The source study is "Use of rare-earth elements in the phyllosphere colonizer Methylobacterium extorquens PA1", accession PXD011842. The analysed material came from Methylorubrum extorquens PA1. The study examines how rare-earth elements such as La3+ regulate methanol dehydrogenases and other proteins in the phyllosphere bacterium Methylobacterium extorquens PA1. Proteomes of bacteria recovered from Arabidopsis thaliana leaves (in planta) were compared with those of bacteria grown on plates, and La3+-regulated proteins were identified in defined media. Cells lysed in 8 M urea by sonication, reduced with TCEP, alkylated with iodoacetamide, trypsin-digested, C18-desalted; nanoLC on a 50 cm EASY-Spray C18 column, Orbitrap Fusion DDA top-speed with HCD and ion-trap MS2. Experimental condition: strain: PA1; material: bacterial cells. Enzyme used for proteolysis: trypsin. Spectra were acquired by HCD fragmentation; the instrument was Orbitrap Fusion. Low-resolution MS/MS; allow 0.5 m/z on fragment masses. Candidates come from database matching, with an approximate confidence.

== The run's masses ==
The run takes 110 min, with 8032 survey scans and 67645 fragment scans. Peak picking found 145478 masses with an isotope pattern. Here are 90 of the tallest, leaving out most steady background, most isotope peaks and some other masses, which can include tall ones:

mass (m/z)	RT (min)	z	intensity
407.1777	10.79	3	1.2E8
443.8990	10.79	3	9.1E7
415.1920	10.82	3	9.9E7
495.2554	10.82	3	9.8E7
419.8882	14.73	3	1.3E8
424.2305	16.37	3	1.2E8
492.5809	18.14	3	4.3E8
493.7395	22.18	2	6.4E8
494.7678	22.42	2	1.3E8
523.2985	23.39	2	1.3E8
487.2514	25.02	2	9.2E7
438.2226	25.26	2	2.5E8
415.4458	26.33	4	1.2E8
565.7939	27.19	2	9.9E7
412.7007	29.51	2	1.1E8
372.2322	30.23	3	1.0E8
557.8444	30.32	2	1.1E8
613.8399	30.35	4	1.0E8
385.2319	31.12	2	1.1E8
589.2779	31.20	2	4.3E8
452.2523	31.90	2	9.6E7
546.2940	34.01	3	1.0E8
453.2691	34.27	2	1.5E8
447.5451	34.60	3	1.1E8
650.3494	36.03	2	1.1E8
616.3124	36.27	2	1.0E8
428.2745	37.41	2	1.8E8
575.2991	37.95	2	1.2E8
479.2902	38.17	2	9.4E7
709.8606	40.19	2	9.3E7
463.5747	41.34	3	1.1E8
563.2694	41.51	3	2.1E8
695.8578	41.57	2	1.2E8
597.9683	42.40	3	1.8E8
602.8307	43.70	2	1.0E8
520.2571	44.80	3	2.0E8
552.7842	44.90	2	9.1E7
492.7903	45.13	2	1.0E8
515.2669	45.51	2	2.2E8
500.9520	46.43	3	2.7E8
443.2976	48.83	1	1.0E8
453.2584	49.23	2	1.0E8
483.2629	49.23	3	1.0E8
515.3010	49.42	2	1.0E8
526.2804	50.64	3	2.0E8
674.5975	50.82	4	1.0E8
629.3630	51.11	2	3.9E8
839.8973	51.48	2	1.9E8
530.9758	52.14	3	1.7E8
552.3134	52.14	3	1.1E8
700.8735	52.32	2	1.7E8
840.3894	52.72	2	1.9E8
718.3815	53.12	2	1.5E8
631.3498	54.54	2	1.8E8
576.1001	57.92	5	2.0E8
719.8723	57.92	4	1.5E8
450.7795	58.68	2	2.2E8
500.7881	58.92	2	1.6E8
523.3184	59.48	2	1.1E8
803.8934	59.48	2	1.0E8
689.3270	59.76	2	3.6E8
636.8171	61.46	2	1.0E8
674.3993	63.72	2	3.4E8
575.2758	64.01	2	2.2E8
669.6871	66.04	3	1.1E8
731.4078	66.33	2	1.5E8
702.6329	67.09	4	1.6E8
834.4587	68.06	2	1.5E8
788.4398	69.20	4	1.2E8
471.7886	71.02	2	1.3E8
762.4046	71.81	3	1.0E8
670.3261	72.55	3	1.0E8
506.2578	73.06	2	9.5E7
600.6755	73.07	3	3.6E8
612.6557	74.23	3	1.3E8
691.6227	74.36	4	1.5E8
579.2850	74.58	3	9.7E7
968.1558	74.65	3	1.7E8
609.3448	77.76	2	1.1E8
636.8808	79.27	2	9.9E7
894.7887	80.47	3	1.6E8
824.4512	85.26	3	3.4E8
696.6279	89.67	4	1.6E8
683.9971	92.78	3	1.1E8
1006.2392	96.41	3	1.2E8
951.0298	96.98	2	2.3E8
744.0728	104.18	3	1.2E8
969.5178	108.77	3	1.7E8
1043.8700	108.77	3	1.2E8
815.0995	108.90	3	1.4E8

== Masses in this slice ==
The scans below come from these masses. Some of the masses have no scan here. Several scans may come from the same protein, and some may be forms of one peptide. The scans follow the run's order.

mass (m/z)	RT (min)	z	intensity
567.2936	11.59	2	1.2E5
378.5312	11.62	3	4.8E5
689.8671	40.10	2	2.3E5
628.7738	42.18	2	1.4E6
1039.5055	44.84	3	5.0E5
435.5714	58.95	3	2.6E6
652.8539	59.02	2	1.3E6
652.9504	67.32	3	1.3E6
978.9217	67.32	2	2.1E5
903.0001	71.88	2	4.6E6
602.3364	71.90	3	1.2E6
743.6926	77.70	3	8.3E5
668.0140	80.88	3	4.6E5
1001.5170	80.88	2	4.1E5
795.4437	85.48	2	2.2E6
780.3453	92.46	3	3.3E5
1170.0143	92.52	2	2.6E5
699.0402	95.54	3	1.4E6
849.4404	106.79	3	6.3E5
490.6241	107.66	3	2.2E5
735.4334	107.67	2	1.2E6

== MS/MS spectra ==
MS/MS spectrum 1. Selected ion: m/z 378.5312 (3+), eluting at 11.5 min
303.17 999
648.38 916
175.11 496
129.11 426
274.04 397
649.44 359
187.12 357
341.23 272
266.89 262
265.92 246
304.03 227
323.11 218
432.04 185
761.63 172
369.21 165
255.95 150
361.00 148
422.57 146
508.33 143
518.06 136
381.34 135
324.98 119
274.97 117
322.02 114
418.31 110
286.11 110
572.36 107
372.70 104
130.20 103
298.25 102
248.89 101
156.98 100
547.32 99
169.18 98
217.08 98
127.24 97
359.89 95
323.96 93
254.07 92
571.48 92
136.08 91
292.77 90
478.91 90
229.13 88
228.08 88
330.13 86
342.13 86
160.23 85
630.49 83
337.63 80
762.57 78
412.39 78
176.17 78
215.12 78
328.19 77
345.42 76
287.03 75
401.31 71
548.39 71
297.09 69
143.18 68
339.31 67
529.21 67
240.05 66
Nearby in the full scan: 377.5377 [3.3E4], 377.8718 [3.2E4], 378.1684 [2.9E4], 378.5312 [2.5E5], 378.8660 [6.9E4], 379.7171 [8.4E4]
Possible sequences:
1. VGDTITEDKR [high]
Peaks accounted for: y2 = 303.17 | y5 = 648.38 | y1 = 175.11 | a2 = 129.11 | y5 13C = 649.44 | b4(2+) = 187.12 | y7(2+) = 432.04 | y9(2+) = 518.06 | y6(2+) = 381.34 | y5(2+) = 324.98 | y3 = 418.31 | y4 = 547.32 | y3-NH3 = 401.31

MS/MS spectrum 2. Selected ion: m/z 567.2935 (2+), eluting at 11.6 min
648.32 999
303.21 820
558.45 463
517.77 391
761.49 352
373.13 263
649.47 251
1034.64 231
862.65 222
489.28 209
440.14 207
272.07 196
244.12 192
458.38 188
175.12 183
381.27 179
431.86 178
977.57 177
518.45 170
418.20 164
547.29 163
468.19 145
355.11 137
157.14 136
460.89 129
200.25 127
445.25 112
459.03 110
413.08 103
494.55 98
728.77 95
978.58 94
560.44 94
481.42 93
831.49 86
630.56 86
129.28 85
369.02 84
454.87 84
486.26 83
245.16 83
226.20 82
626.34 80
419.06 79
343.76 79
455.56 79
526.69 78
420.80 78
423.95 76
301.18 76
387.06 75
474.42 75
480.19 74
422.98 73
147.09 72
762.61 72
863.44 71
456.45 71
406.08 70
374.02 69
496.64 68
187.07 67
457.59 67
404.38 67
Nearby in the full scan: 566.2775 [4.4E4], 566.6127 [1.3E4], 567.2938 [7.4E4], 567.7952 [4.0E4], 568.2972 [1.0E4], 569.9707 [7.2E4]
The same neutral mass as scan 1, in a different charge state and at about the same time. The peaks in common include that scan's y1, y2, y3, y4, y5, y6(2+), y7(2+) and y9(2+).
Possible sequences:
1. VGDTITEDKR [high]
Peaks accounted for: y5 = 648.32 | y2 = 303.21 | p-H2O(2+) = 558.45 | y9(2+) = 517.77 | y6 = 761.49 | b4 = 373.13 | y5 13C = 649.47 | y9 = 1034.64 | y8(2+) = 489.28 | b3 = 272.07 | a3 = 244.12 | y1 = 175.12 | y6(2+) = 381.27 | y7(2+) = 431.86 | y8 = 977.57 | y3 = 418.20 | y4 = 547.29 | b5-H2O = 468.19 | b4-H2O = 355.11 | b2 = 157.14 | y8 13C = 978.58 | b8 = 831.49 | b5 = 486.26 | y6 13C = 762.61 | b4 13C = 374.02

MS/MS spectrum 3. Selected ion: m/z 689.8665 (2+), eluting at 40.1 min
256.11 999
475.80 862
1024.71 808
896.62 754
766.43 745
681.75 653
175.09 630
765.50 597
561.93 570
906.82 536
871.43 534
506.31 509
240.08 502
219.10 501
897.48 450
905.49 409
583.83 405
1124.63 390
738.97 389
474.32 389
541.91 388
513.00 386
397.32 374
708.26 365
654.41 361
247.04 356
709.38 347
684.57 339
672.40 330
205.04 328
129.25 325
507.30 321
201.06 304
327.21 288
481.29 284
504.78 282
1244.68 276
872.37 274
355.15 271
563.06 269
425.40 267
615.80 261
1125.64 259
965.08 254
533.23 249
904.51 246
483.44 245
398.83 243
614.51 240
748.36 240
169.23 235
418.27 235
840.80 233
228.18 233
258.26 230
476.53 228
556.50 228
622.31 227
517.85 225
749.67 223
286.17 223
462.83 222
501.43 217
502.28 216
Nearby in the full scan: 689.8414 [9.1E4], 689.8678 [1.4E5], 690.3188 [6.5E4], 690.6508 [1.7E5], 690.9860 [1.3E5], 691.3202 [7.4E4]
Possible sequences:
1. AALVQMGPHAIDR [high]
Peaks accounted for: b3 = 256.11 | y9 = 1024.71 | y8 = 896.62 | y1 = 175.09 | y7 = 765.50 | y8 13C = 897.48 | b9 = 905.49 | y4 = 474.32 | y9(2+) = 513.00 | y6 = 708.26 | y12(2+) or b7-NH3 = 654.41 | a4 = 327.21 | b4 = 355.15 | b5 = 483.44 | b6 = 614.51 | y7-NH3 = 748.36 | a3 = 228.18

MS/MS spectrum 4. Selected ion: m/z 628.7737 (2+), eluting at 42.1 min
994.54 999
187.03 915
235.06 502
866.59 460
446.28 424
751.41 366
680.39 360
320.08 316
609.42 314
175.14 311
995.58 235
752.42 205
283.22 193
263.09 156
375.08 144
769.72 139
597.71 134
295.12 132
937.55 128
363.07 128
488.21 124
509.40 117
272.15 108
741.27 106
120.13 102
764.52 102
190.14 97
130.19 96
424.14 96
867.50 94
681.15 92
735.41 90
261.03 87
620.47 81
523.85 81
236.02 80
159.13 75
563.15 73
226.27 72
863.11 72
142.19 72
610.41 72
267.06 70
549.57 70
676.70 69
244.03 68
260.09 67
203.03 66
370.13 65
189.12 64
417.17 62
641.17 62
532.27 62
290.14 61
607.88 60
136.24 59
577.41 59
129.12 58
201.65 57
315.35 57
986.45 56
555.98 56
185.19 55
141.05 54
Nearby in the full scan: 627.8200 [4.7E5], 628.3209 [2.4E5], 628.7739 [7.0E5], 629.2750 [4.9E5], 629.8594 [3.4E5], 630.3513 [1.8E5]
Possible sequences:
1. MMGADAAYGVDR [high]
Peaks accounted for: y10 = 994.54 | a2 = 235.06 | y8 = 866.59 | y4 = 446.28 | y7 = 751.41 | y6 = 680.39 | b3 = 320.08 | y5 = 609.42 | y1 = 175.14 | y10 13C = 995.58 | y7 13C = 752.42 | b2 = 263.09 | y9 = 937.55 | b5-H2O = 488.21 | y2-H2O = 272.15 | y8 13C = 867.50 | y5 13C = 610.41 | y2 = 290.14 | imm. Y = 136.24

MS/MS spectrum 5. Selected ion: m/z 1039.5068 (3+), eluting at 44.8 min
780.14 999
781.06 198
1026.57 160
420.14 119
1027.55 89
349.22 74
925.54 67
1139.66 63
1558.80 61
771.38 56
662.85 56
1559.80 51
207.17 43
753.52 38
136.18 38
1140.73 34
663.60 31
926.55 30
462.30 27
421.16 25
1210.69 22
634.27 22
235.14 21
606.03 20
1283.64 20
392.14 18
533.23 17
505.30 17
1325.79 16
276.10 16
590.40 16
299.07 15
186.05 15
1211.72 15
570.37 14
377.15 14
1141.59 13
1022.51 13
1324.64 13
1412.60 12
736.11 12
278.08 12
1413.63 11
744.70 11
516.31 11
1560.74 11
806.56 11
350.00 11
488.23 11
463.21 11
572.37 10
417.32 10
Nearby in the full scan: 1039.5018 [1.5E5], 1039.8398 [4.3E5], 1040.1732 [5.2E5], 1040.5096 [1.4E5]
Possible sequences: not identified

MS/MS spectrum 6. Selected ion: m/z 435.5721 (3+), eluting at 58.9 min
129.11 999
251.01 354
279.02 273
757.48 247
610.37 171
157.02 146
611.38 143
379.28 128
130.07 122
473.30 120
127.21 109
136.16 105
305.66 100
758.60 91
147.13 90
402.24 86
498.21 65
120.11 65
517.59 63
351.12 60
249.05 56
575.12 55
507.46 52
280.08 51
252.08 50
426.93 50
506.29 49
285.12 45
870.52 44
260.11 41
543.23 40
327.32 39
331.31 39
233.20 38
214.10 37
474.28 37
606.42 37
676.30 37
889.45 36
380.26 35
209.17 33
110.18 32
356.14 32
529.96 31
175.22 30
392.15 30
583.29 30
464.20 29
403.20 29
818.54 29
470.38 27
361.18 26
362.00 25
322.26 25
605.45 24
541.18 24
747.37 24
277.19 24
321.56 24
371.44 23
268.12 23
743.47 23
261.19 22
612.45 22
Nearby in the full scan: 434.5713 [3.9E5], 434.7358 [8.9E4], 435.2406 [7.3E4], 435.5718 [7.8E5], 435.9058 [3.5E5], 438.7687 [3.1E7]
Possible sequences:
1. GVDYIFHAAALK [high]
Peaks accounted for: a2 or y1-H2O = 129.11 | y7 = 757.48 | y6 = 610.37 | b2 = 157.02 | y7(2+) = 379.28 | y5 = 473.30 | imm. Y = 136.16 | y6(2+) = 305.66 | y7 13C = 758.60 | y1 = 147.13 | y4 = 402.24 | imm. F = 120.11 | y8 = 870.52 | y2 = 260.11 | y3 = 331.31 | y5 13C = 474.28 | imm. H = 110.18 | y4 13C = 403.20

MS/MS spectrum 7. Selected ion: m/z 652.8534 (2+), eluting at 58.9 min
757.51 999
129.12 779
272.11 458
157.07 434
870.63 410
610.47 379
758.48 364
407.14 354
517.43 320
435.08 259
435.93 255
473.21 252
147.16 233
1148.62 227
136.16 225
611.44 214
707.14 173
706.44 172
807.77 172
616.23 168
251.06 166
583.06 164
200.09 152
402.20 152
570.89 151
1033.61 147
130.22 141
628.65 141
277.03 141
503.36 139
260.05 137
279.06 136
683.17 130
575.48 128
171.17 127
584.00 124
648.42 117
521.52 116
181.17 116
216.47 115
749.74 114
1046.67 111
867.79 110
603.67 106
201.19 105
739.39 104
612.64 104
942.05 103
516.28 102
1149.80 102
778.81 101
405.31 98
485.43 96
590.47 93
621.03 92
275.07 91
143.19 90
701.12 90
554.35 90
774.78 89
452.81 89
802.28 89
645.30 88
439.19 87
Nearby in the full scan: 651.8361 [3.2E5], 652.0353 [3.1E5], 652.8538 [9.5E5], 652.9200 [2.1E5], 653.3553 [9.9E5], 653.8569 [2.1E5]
Same neutral mass as scan 6, at another charge and at about the same time. Recurring here: that scan's b2, y1, y2, y4, y5, y6, y7 and y8.
Possible sequences:
1. GVDYIFHAAALK [high]
Peaks accounted for: y7 = 757.51 | a2 = 129.12 | b3 = 272.11 | b2 = 157.07 | y8 = 870.63 | y6 = 610.47 | y7 13C = 758.48 | a4 = 407.14 | y9(2+) = 517.43 | b4 = 435.08 | y5 = 473.21 | y1 = 147.16 | y10 = 1148.62 | imm. Y = 136.16 | y4 = 402.20 | y9 = 1033.61 | y2 = 260.05 | y10 13C = 1149.80

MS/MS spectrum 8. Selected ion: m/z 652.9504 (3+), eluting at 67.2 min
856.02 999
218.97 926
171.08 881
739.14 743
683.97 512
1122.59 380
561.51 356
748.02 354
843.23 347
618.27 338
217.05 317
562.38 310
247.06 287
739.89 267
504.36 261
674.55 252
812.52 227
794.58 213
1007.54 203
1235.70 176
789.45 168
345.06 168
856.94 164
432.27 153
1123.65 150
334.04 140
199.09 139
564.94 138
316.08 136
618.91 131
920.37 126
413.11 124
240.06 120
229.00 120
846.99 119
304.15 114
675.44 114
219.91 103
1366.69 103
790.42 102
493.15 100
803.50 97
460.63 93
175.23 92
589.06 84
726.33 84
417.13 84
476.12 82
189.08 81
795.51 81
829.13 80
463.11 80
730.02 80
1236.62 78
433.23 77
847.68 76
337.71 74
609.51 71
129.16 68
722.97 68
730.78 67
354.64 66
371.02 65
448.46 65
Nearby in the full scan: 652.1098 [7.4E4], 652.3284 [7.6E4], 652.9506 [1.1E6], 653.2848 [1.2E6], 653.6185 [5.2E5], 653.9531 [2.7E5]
Possible sequences:
1. DMSEQMLDSMDIEKER [high]
Peaks accounted for: y14(2+) = 856.02 | y12-H2O(2+) = 739.14 | y11(2+) = 683.97 | y9 = 1122.59 | y4 = 561.51 | y12(2+) = 748.02 | y10(2+) = 618.27 | b2 = 247.06 | y8(2+) = 504.36 | y5 = 674.55 | y13(2+) = 812.52 | y8 = 1007.54 | y10 = 1235.70 | y6 = 789.45 | y3 = 432.27 | y9 13C = 1123.65 | b3 = 334.04 | b3-H2O = 316.08 | y7 = 920.37 | y14-H2O(2+) = 846.99 | y2 = 304.15 | y5 13C = 675.44 | y11 = 1366.69 | y6 13C = 790.42 | y13-H2O(2+) = 803.50 | y1 = 175.23 | b8(2+) = 476.12 | b4 = 463.11 | y10 13C = 1236.62 | y14-NH3(2+) = 847.68 | y5(2+) = 337.71 | y10-H2O(2+) = 609.51

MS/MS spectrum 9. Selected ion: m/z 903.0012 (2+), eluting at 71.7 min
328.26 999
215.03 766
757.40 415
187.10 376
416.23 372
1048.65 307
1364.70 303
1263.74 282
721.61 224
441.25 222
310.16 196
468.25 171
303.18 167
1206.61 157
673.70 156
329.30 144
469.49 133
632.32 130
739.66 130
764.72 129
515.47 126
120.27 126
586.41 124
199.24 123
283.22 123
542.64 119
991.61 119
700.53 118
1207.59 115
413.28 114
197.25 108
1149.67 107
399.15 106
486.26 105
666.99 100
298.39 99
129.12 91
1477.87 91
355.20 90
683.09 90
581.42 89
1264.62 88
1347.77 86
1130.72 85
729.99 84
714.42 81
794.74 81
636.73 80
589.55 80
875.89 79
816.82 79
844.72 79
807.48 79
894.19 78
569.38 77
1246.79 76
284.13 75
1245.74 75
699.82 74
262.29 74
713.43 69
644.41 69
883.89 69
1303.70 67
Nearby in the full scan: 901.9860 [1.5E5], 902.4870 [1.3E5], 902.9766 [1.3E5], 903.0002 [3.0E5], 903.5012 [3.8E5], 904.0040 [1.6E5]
Possible sequences:
1. TLLITGGTGSFGNAVIQR [high]
Peaks accounted for: b3 = 328.26 | b2 = 215.03 | y7 = 757.40 | a2 = 187.10 | y3 = 416.23 | y10 = 1048.65 | y14 = 1364.70 | y13 = 1263.74 | b4 = 441.25 | b3-H2O = 310.16 | y2 = 303.18 | y12 = 1206.61 | y13(2+) = 632.32 | y15(2+) = 739.66 | y4 = 515.47 | y5 = 586.41 | y9 = 991.61 | y6 = 700.53 | y12 13C = 1207.59 | a4 = 413.28 | b2-H2O = 197.25 | y11 = 1149.67 | y3-NH3 = 399.15 | y15 = 1477.87 | y14(2+) = 683.09 | b6-H2O = 581.42 | y13 13C = 1264.62 | y14-NH3 = 1347.77 | p-H2O(2+) = 894.19 | y5-NH3 = 569.38 | y13-H2O = 1245.74

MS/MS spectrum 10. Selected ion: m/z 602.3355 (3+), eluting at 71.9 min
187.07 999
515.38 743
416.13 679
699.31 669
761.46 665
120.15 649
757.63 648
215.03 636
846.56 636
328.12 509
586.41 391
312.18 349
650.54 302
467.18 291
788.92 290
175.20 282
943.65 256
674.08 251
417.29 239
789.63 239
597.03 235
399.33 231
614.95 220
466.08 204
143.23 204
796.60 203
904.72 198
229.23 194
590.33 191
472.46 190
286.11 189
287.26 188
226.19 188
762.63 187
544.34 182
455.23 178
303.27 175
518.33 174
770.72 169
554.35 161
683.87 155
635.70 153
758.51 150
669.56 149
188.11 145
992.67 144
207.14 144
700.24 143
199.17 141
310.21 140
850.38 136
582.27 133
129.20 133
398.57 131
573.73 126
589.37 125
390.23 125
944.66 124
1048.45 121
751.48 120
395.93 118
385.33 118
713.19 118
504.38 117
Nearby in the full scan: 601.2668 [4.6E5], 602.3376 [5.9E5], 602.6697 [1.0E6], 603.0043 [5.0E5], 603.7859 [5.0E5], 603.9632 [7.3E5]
Same neutral mass as scan 9, in a different charge state and at about the same time. Recurring here: that scan's b2, b3, y2, y3, y4 and y5.
Possible sequences:
1. TLLITGGTGSFGNAVIQR [high]
Peaks accounted for: a2 = 187.07 | y4 = 515.38 | y3 = 416.13 | imm. F = 120.15 | y7 or b8 = 757.63 | b2 = 215.03 | b3 = 328.12 | y5 = 586.41 | y1 = 175.20 | y3 13C = 417.29 | y8 = 904.72 | y2 = 303.27 | b3-H2O = 310.21 | y10 or b11 = 1048.45

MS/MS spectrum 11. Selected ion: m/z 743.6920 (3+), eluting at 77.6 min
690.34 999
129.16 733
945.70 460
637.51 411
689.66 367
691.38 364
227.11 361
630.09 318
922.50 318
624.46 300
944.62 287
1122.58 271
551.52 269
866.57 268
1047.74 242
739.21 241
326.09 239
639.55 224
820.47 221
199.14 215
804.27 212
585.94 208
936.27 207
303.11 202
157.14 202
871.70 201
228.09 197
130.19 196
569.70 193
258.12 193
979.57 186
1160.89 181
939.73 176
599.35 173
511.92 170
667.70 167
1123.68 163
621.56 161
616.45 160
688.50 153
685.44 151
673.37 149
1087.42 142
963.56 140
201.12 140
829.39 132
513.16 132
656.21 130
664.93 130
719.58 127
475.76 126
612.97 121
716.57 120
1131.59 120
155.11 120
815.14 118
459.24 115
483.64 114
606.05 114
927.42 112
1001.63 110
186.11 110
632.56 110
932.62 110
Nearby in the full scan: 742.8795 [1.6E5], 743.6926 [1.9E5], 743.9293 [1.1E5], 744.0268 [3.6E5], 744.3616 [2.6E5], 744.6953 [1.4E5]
Possible sequences: unassigned

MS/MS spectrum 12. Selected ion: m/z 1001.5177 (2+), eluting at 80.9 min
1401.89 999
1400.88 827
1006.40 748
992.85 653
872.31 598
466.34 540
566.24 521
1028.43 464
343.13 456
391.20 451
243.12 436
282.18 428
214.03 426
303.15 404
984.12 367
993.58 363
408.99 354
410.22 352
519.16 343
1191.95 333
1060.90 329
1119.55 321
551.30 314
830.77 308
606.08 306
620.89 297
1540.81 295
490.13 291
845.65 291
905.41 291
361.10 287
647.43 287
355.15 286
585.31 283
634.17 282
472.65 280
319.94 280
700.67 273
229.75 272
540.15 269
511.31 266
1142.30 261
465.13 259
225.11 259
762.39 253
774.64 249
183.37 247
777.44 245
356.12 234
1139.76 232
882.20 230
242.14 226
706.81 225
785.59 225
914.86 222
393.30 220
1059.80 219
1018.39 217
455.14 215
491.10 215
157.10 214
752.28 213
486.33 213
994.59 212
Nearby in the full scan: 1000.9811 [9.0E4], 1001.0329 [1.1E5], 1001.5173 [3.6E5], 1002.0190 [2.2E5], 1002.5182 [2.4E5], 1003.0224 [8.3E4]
Possible sequences:
1. QLTTGTPIALMIENTDQR [fairly high]
Peaks accounted for: y12 = 1400.88 | y8 = 1006.40 | p-H2O(2+) = 992.85 | b3 = 343.13 | a2 = 214.03 | y2 = 303.15 | y4 = 519.16 | y9 = 1119.55 | y15(2+) = 830.77 | y14-H2O = 1540.81 | b6-NH3 = 585.31 | b2-NH3 = 225.11 | y6 = 762.39 | b2 = 242.14 | y1-H2O = 157.10

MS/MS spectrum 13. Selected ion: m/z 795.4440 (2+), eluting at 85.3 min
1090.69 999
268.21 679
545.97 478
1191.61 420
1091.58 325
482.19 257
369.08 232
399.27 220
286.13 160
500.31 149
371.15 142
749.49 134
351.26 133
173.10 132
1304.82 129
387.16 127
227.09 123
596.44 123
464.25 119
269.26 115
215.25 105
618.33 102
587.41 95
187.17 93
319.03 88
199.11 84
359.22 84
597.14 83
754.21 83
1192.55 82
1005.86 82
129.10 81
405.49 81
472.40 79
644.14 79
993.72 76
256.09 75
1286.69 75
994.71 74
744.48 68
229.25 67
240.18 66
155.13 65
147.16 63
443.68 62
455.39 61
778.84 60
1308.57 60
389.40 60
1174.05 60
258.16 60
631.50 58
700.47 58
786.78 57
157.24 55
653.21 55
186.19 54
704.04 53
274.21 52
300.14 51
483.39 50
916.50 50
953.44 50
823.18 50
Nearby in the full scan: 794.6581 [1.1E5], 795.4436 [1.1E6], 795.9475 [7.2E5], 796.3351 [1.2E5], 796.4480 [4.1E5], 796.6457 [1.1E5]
Possible sequences:
1. ATILTPDEYLGGVLK [high]
Peaks accounted for: y10 = 1090.69 | b3-H2O = 268.21 | y10(2+) = 545.97 | y11 = 1191.61 | y10 13C = 1091.58 | b5-H2O = 482.19 | b4 = 399.27 | b3 = 286.13 | b5 = 500.31 | y7 = 749.49 | b2 = 173.10 | y12 = 1304.82 | y11(2+) = 596.44 | y11-H2O(2+) = 587.41 | y3 = 359.22 | y11 13C = 1192.55 | y1-H2O = 129.10 | a5 = 472.40 | y12-H2O = 1286.69 | b2-H2O = 155.13 | y1 = 147.16 | y5-H2O = 455.39 | a3 = 258.16 | y13-H2O(2+) = 700.47

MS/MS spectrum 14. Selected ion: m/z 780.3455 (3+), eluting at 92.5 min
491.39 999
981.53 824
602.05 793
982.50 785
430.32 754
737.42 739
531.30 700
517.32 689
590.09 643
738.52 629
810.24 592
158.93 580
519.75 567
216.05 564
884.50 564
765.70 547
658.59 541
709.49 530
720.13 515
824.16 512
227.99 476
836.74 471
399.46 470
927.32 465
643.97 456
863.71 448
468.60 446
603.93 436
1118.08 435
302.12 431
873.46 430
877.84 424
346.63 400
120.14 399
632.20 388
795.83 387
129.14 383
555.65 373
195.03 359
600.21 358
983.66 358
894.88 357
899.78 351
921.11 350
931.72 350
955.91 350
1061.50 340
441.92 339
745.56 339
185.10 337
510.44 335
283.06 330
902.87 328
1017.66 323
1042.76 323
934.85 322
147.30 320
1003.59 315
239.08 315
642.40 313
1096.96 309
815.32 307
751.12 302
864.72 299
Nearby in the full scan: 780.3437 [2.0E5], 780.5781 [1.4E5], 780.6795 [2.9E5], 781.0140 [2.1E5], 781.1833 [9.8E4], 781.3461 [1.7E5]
Possible sequences:
1. TNWDWEQVGQNPFFC(+57.02)PDAK [fairly high]
Peaks accounted for: y8 = 981.53 | y4 = 430.32 | y6 = 737.42 | b4 = 517.32 | y7 = 884.50 | imm. F = 120.14 | y1-H2O = 129.14 | b17(2+) = 1061.50 | y1 = 147.30 | b18(2+) = 1096.96

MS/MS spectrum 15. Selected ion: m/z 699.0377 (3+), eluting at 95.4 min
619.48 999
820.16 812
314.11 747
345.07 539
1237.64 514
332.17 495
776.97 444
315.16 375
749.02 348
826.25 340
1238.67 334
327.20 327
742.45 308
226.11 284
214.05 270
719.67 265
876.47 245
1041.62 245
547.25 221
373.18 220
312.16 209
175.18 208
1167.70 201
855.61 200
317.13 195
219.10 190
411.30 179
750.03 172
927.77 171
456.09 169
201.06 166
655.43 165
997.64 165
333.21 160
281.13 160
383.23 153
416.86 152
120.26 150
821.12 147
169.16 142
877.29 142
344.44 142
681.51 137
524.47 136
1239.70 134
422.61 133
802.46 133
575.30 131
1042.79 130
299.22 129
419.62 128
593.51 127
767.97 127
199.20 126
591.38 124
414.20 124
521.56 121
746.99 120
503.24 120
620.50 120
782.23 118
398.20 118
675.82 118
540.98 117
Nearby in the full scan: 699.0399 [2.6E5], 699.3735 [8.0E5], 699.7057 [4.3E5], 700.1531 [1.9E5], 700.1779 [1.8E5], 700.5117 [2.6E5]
Possible sequences:
1. MSILVNAEPVDALSMLVHR [high]
Peaks accounted for: y11(2+) = 619.48 | b3-H2O = 314.11 | y11 = 1237.64 | b3 = 332.17 | y15(2+) = 826.25 | y11 13C = 1238.67 | y6 = 742.45 | y13(2+) = 719.67 | y9 = 1041.62 | y2 = 312.16 | y1 = 175.18 | y7 = 855.61 | b2 = 219.10 | y3 = 411.30 | b2-H2O = 201.06 | y5 = 655.43 | y4 = 524.47 | y9 13C = 1042.79 | y9(2+) = 521.56

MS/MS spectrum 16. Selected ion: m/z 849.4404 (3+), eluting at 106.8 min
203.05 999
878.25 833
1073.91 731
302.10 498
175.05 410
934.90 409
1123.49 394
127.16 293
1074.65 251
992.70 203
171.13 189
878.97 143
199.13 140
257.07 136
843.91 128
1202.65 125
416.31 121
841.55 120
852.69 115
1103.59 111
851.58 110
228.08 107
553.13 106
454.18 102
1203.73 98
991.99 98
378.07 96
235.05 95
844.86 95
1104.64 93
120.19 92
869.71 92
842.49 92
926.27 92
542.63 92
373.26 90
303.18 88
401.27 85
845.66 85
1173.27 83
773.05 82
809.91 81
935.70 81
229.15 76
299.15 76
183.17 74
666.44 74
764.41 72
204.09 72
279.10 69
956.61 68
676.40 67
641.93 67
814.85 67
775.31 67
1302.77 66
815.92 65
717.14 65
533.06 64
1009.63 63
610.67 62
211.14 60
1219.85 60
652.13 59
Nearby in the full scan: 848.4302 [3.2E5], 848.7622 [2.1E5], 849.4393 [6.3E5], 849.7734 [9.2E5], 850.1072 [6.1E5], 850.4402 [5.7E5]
Possible sequences:
1. AMVVYDLPLNEVVFDFYDRLK [high]
Peaks accounted for: b2 = 203.05 | y14(2+) = 878.25 | y17(2+) = 1073.91 | b3 = 302.10 | a2 = 175.05 | y15(2+) = 934.90 | y18(2+) = 1123.49 | y9 = 1202.65 | y3 = 416.31 | y6 = 841.55 | y8 = 1103.59 | y9 13C = 1203.73 | y16(2+) = 991.99 | y8 13C = 1104.64 | imm. F = 120.19 | a4 = 373.26 | b4 = 401.27 | y12(2+) = 773.05 | y7 = 956.61 | y5-H2O = 676.40

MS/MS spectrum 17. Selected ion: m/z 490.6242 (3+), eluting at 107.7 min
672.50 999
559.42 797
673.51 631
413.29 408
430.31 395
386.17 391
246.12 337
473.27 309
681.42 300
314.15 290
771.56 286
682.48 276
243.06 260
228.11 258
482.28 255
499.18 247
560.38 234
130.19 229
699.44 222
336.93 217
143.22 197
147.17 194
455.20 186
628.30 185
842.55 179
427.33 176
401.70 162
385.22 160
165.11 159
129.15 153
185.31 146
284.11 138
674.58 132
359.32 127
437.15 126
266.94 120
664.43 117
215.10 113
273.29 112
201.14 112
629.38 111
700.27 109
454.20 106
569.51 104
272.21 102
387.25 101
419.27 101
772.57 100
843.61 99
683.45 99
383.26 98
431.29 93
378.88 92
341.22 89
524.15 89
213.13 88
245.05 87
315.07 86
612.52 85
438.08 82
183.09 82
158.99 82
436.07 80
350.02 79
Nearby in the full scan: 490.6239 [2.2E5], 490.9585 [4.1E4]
Possible sequences:
1. TGLNIEAVLEAIVK [high]
Peaks accounted for: y6 = 672.50 | y5 = 559.42 | y4 = 430.31 | b4 or y7(2+) = 386.17 | y2 = 246.12 | y7 = 771.56 | b5-NH3 = 482.28 | b5 = 499.18 | y5 13C = 560.38 | b7 = 699.44 | y1 = 147.17 | b6 = 628.30 | y8 = 842.55 | y1-H2O = 129.15 | y3 = 359.32 | b7 13C = 700.27 | b3 = 272.21 | y7 13C = 772.57 | y8 13C = 843.61 | y4 13C = 431.29 | y3-H2O or b7-H2O(2+) = 341.22 | b2 = 158.99 | b7(2+) = 350.02

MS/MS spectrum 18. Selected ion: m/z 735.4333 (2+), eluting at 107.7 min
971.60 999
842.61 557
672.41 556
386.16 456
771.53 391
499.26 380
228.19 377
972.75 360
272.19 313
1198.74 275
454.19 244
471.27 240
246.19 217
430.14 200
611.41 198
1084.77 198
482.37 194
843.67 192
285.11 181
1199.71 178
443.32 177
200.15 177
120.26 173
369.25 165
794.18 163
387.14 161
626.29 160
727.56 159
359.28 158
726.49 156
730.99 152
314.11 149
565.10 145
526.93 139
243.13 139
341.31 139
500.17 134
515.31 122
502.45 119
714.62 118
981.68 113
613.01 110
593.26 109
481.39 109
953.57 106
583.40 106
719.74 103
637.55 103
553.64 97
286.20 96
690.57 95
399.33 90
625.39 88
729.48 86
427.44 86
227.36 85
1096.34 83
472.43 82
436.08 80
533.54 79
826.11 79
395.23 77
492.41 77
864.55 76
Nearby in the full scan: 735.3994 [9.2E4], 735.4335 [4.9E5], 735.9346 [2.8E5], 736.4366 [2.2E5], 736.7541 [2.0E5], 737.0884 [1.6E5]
Same neutral mass as scan 17, in a different charge state and at about the same time. Shared peaks include that scan's b3, b5, y2, y3, y6, y7 and y8.
Possible sequences:
1. TGLNIEAVLEAIVK [high]
Peaks accounted for: y9 = 971.60 | y8 = 842.61 | y6 = 672.41 | b4 = 386.16 | y7 = 771.53 | b5 = 499.26 | y2-H2O = 228.19 | y9 13C = 972.75 | b3 = 272.19 | y11 = 1198.74 | a5 = 471.27 | y2 = 246.19 | b6-NH3 = 611.41 | y10 = 1084.77 | b5-NH3 = 482.37 | y8 13C = 843.67 | y11 13C = 1199.71 | b4-NH3 = 369.25 | b4 13C = 387.14 | y3 = 359.28 | p-H2O(2+) = 726.49 | y3-H2O = 341.31 | b5 13C = 500.17 | b5-H2O = 481.39 | y9-H2O = 953.57

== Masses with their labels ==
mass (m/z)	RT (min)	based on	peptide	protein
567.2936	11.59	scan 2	VGDTITEDKR	lepA
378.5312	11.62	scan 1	VGDTITEDKR	lepA
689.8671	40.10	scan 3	AALVQMGPHAIDR	aroC
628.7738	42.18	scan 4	MMGADAAYGVDR	lepA
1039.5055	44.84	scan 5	not assigned	-
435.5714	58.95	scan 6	GVDYIFHAAALK	capD
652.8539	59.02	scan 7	GVDYIFHAAALK	capD
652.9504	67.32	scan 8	DMSEQMLDSMDIEKER	lepA
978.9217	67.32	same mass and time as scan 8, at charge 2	DMSEQMLDSMDIEKER	lepA
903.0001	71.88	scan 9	TLLITGGTGSFGNAVIQR	capD
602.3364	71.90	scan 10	TLLITGGTGSFGNAVIQR	capD
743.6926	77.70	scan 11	not assigned	-
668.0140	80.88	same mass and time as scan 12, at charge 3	QLTTGTPIALMIENTDQR	aroC
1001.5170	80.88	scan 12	QLTTGTPIALMIENTDQR	aroC
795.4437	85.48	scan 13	ATILTPDEYLGGVLK	lepA
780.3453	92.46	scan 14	TNWDWEQVGQNPFFC(+57.02)PDAK	aroC
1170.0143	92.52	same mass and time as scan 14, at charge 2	TNWDWEQVGQNPFFC(+57.02)PDAK	aroC
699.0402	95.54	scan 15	MSILVNAEPVDALSMLVHR	lepA
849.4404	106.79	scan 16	AMVVYDLPLNEVVFDFYDRLK	lepA
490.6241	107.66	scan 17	TGLNIEAVLEAIVK	lepA
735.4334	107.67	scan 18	TGLNIEAVLEAIVK	lepA

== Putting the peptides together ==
- Scans 1, 2, 4, 8, 13, 15, 16, 17 and 18: 7 peptides of Elongation factor 4 (lepA, B7KR78, Methylorubrum extorquens). These scans cover residues 40-55, 170-183, 230-241, 275-284, 411-425, 444-464 and 488-506 of its 601 residues.
- Scans 3, 12 and 14: 3 peptides of Chorismate synthase (aroC, A9W6U7, Methylorubrum extorquens). These scans cover residues 81-98 and 159-190 of its 366 residues.
- Scans 6, 7, 9 and 10: 2 peptides of UDP-glucose 4-epimerase (capD, A0A2N9ALR5, Methylorubrum extorquens). These scans cover residues 6-23 and 73-84 of its 344 residues.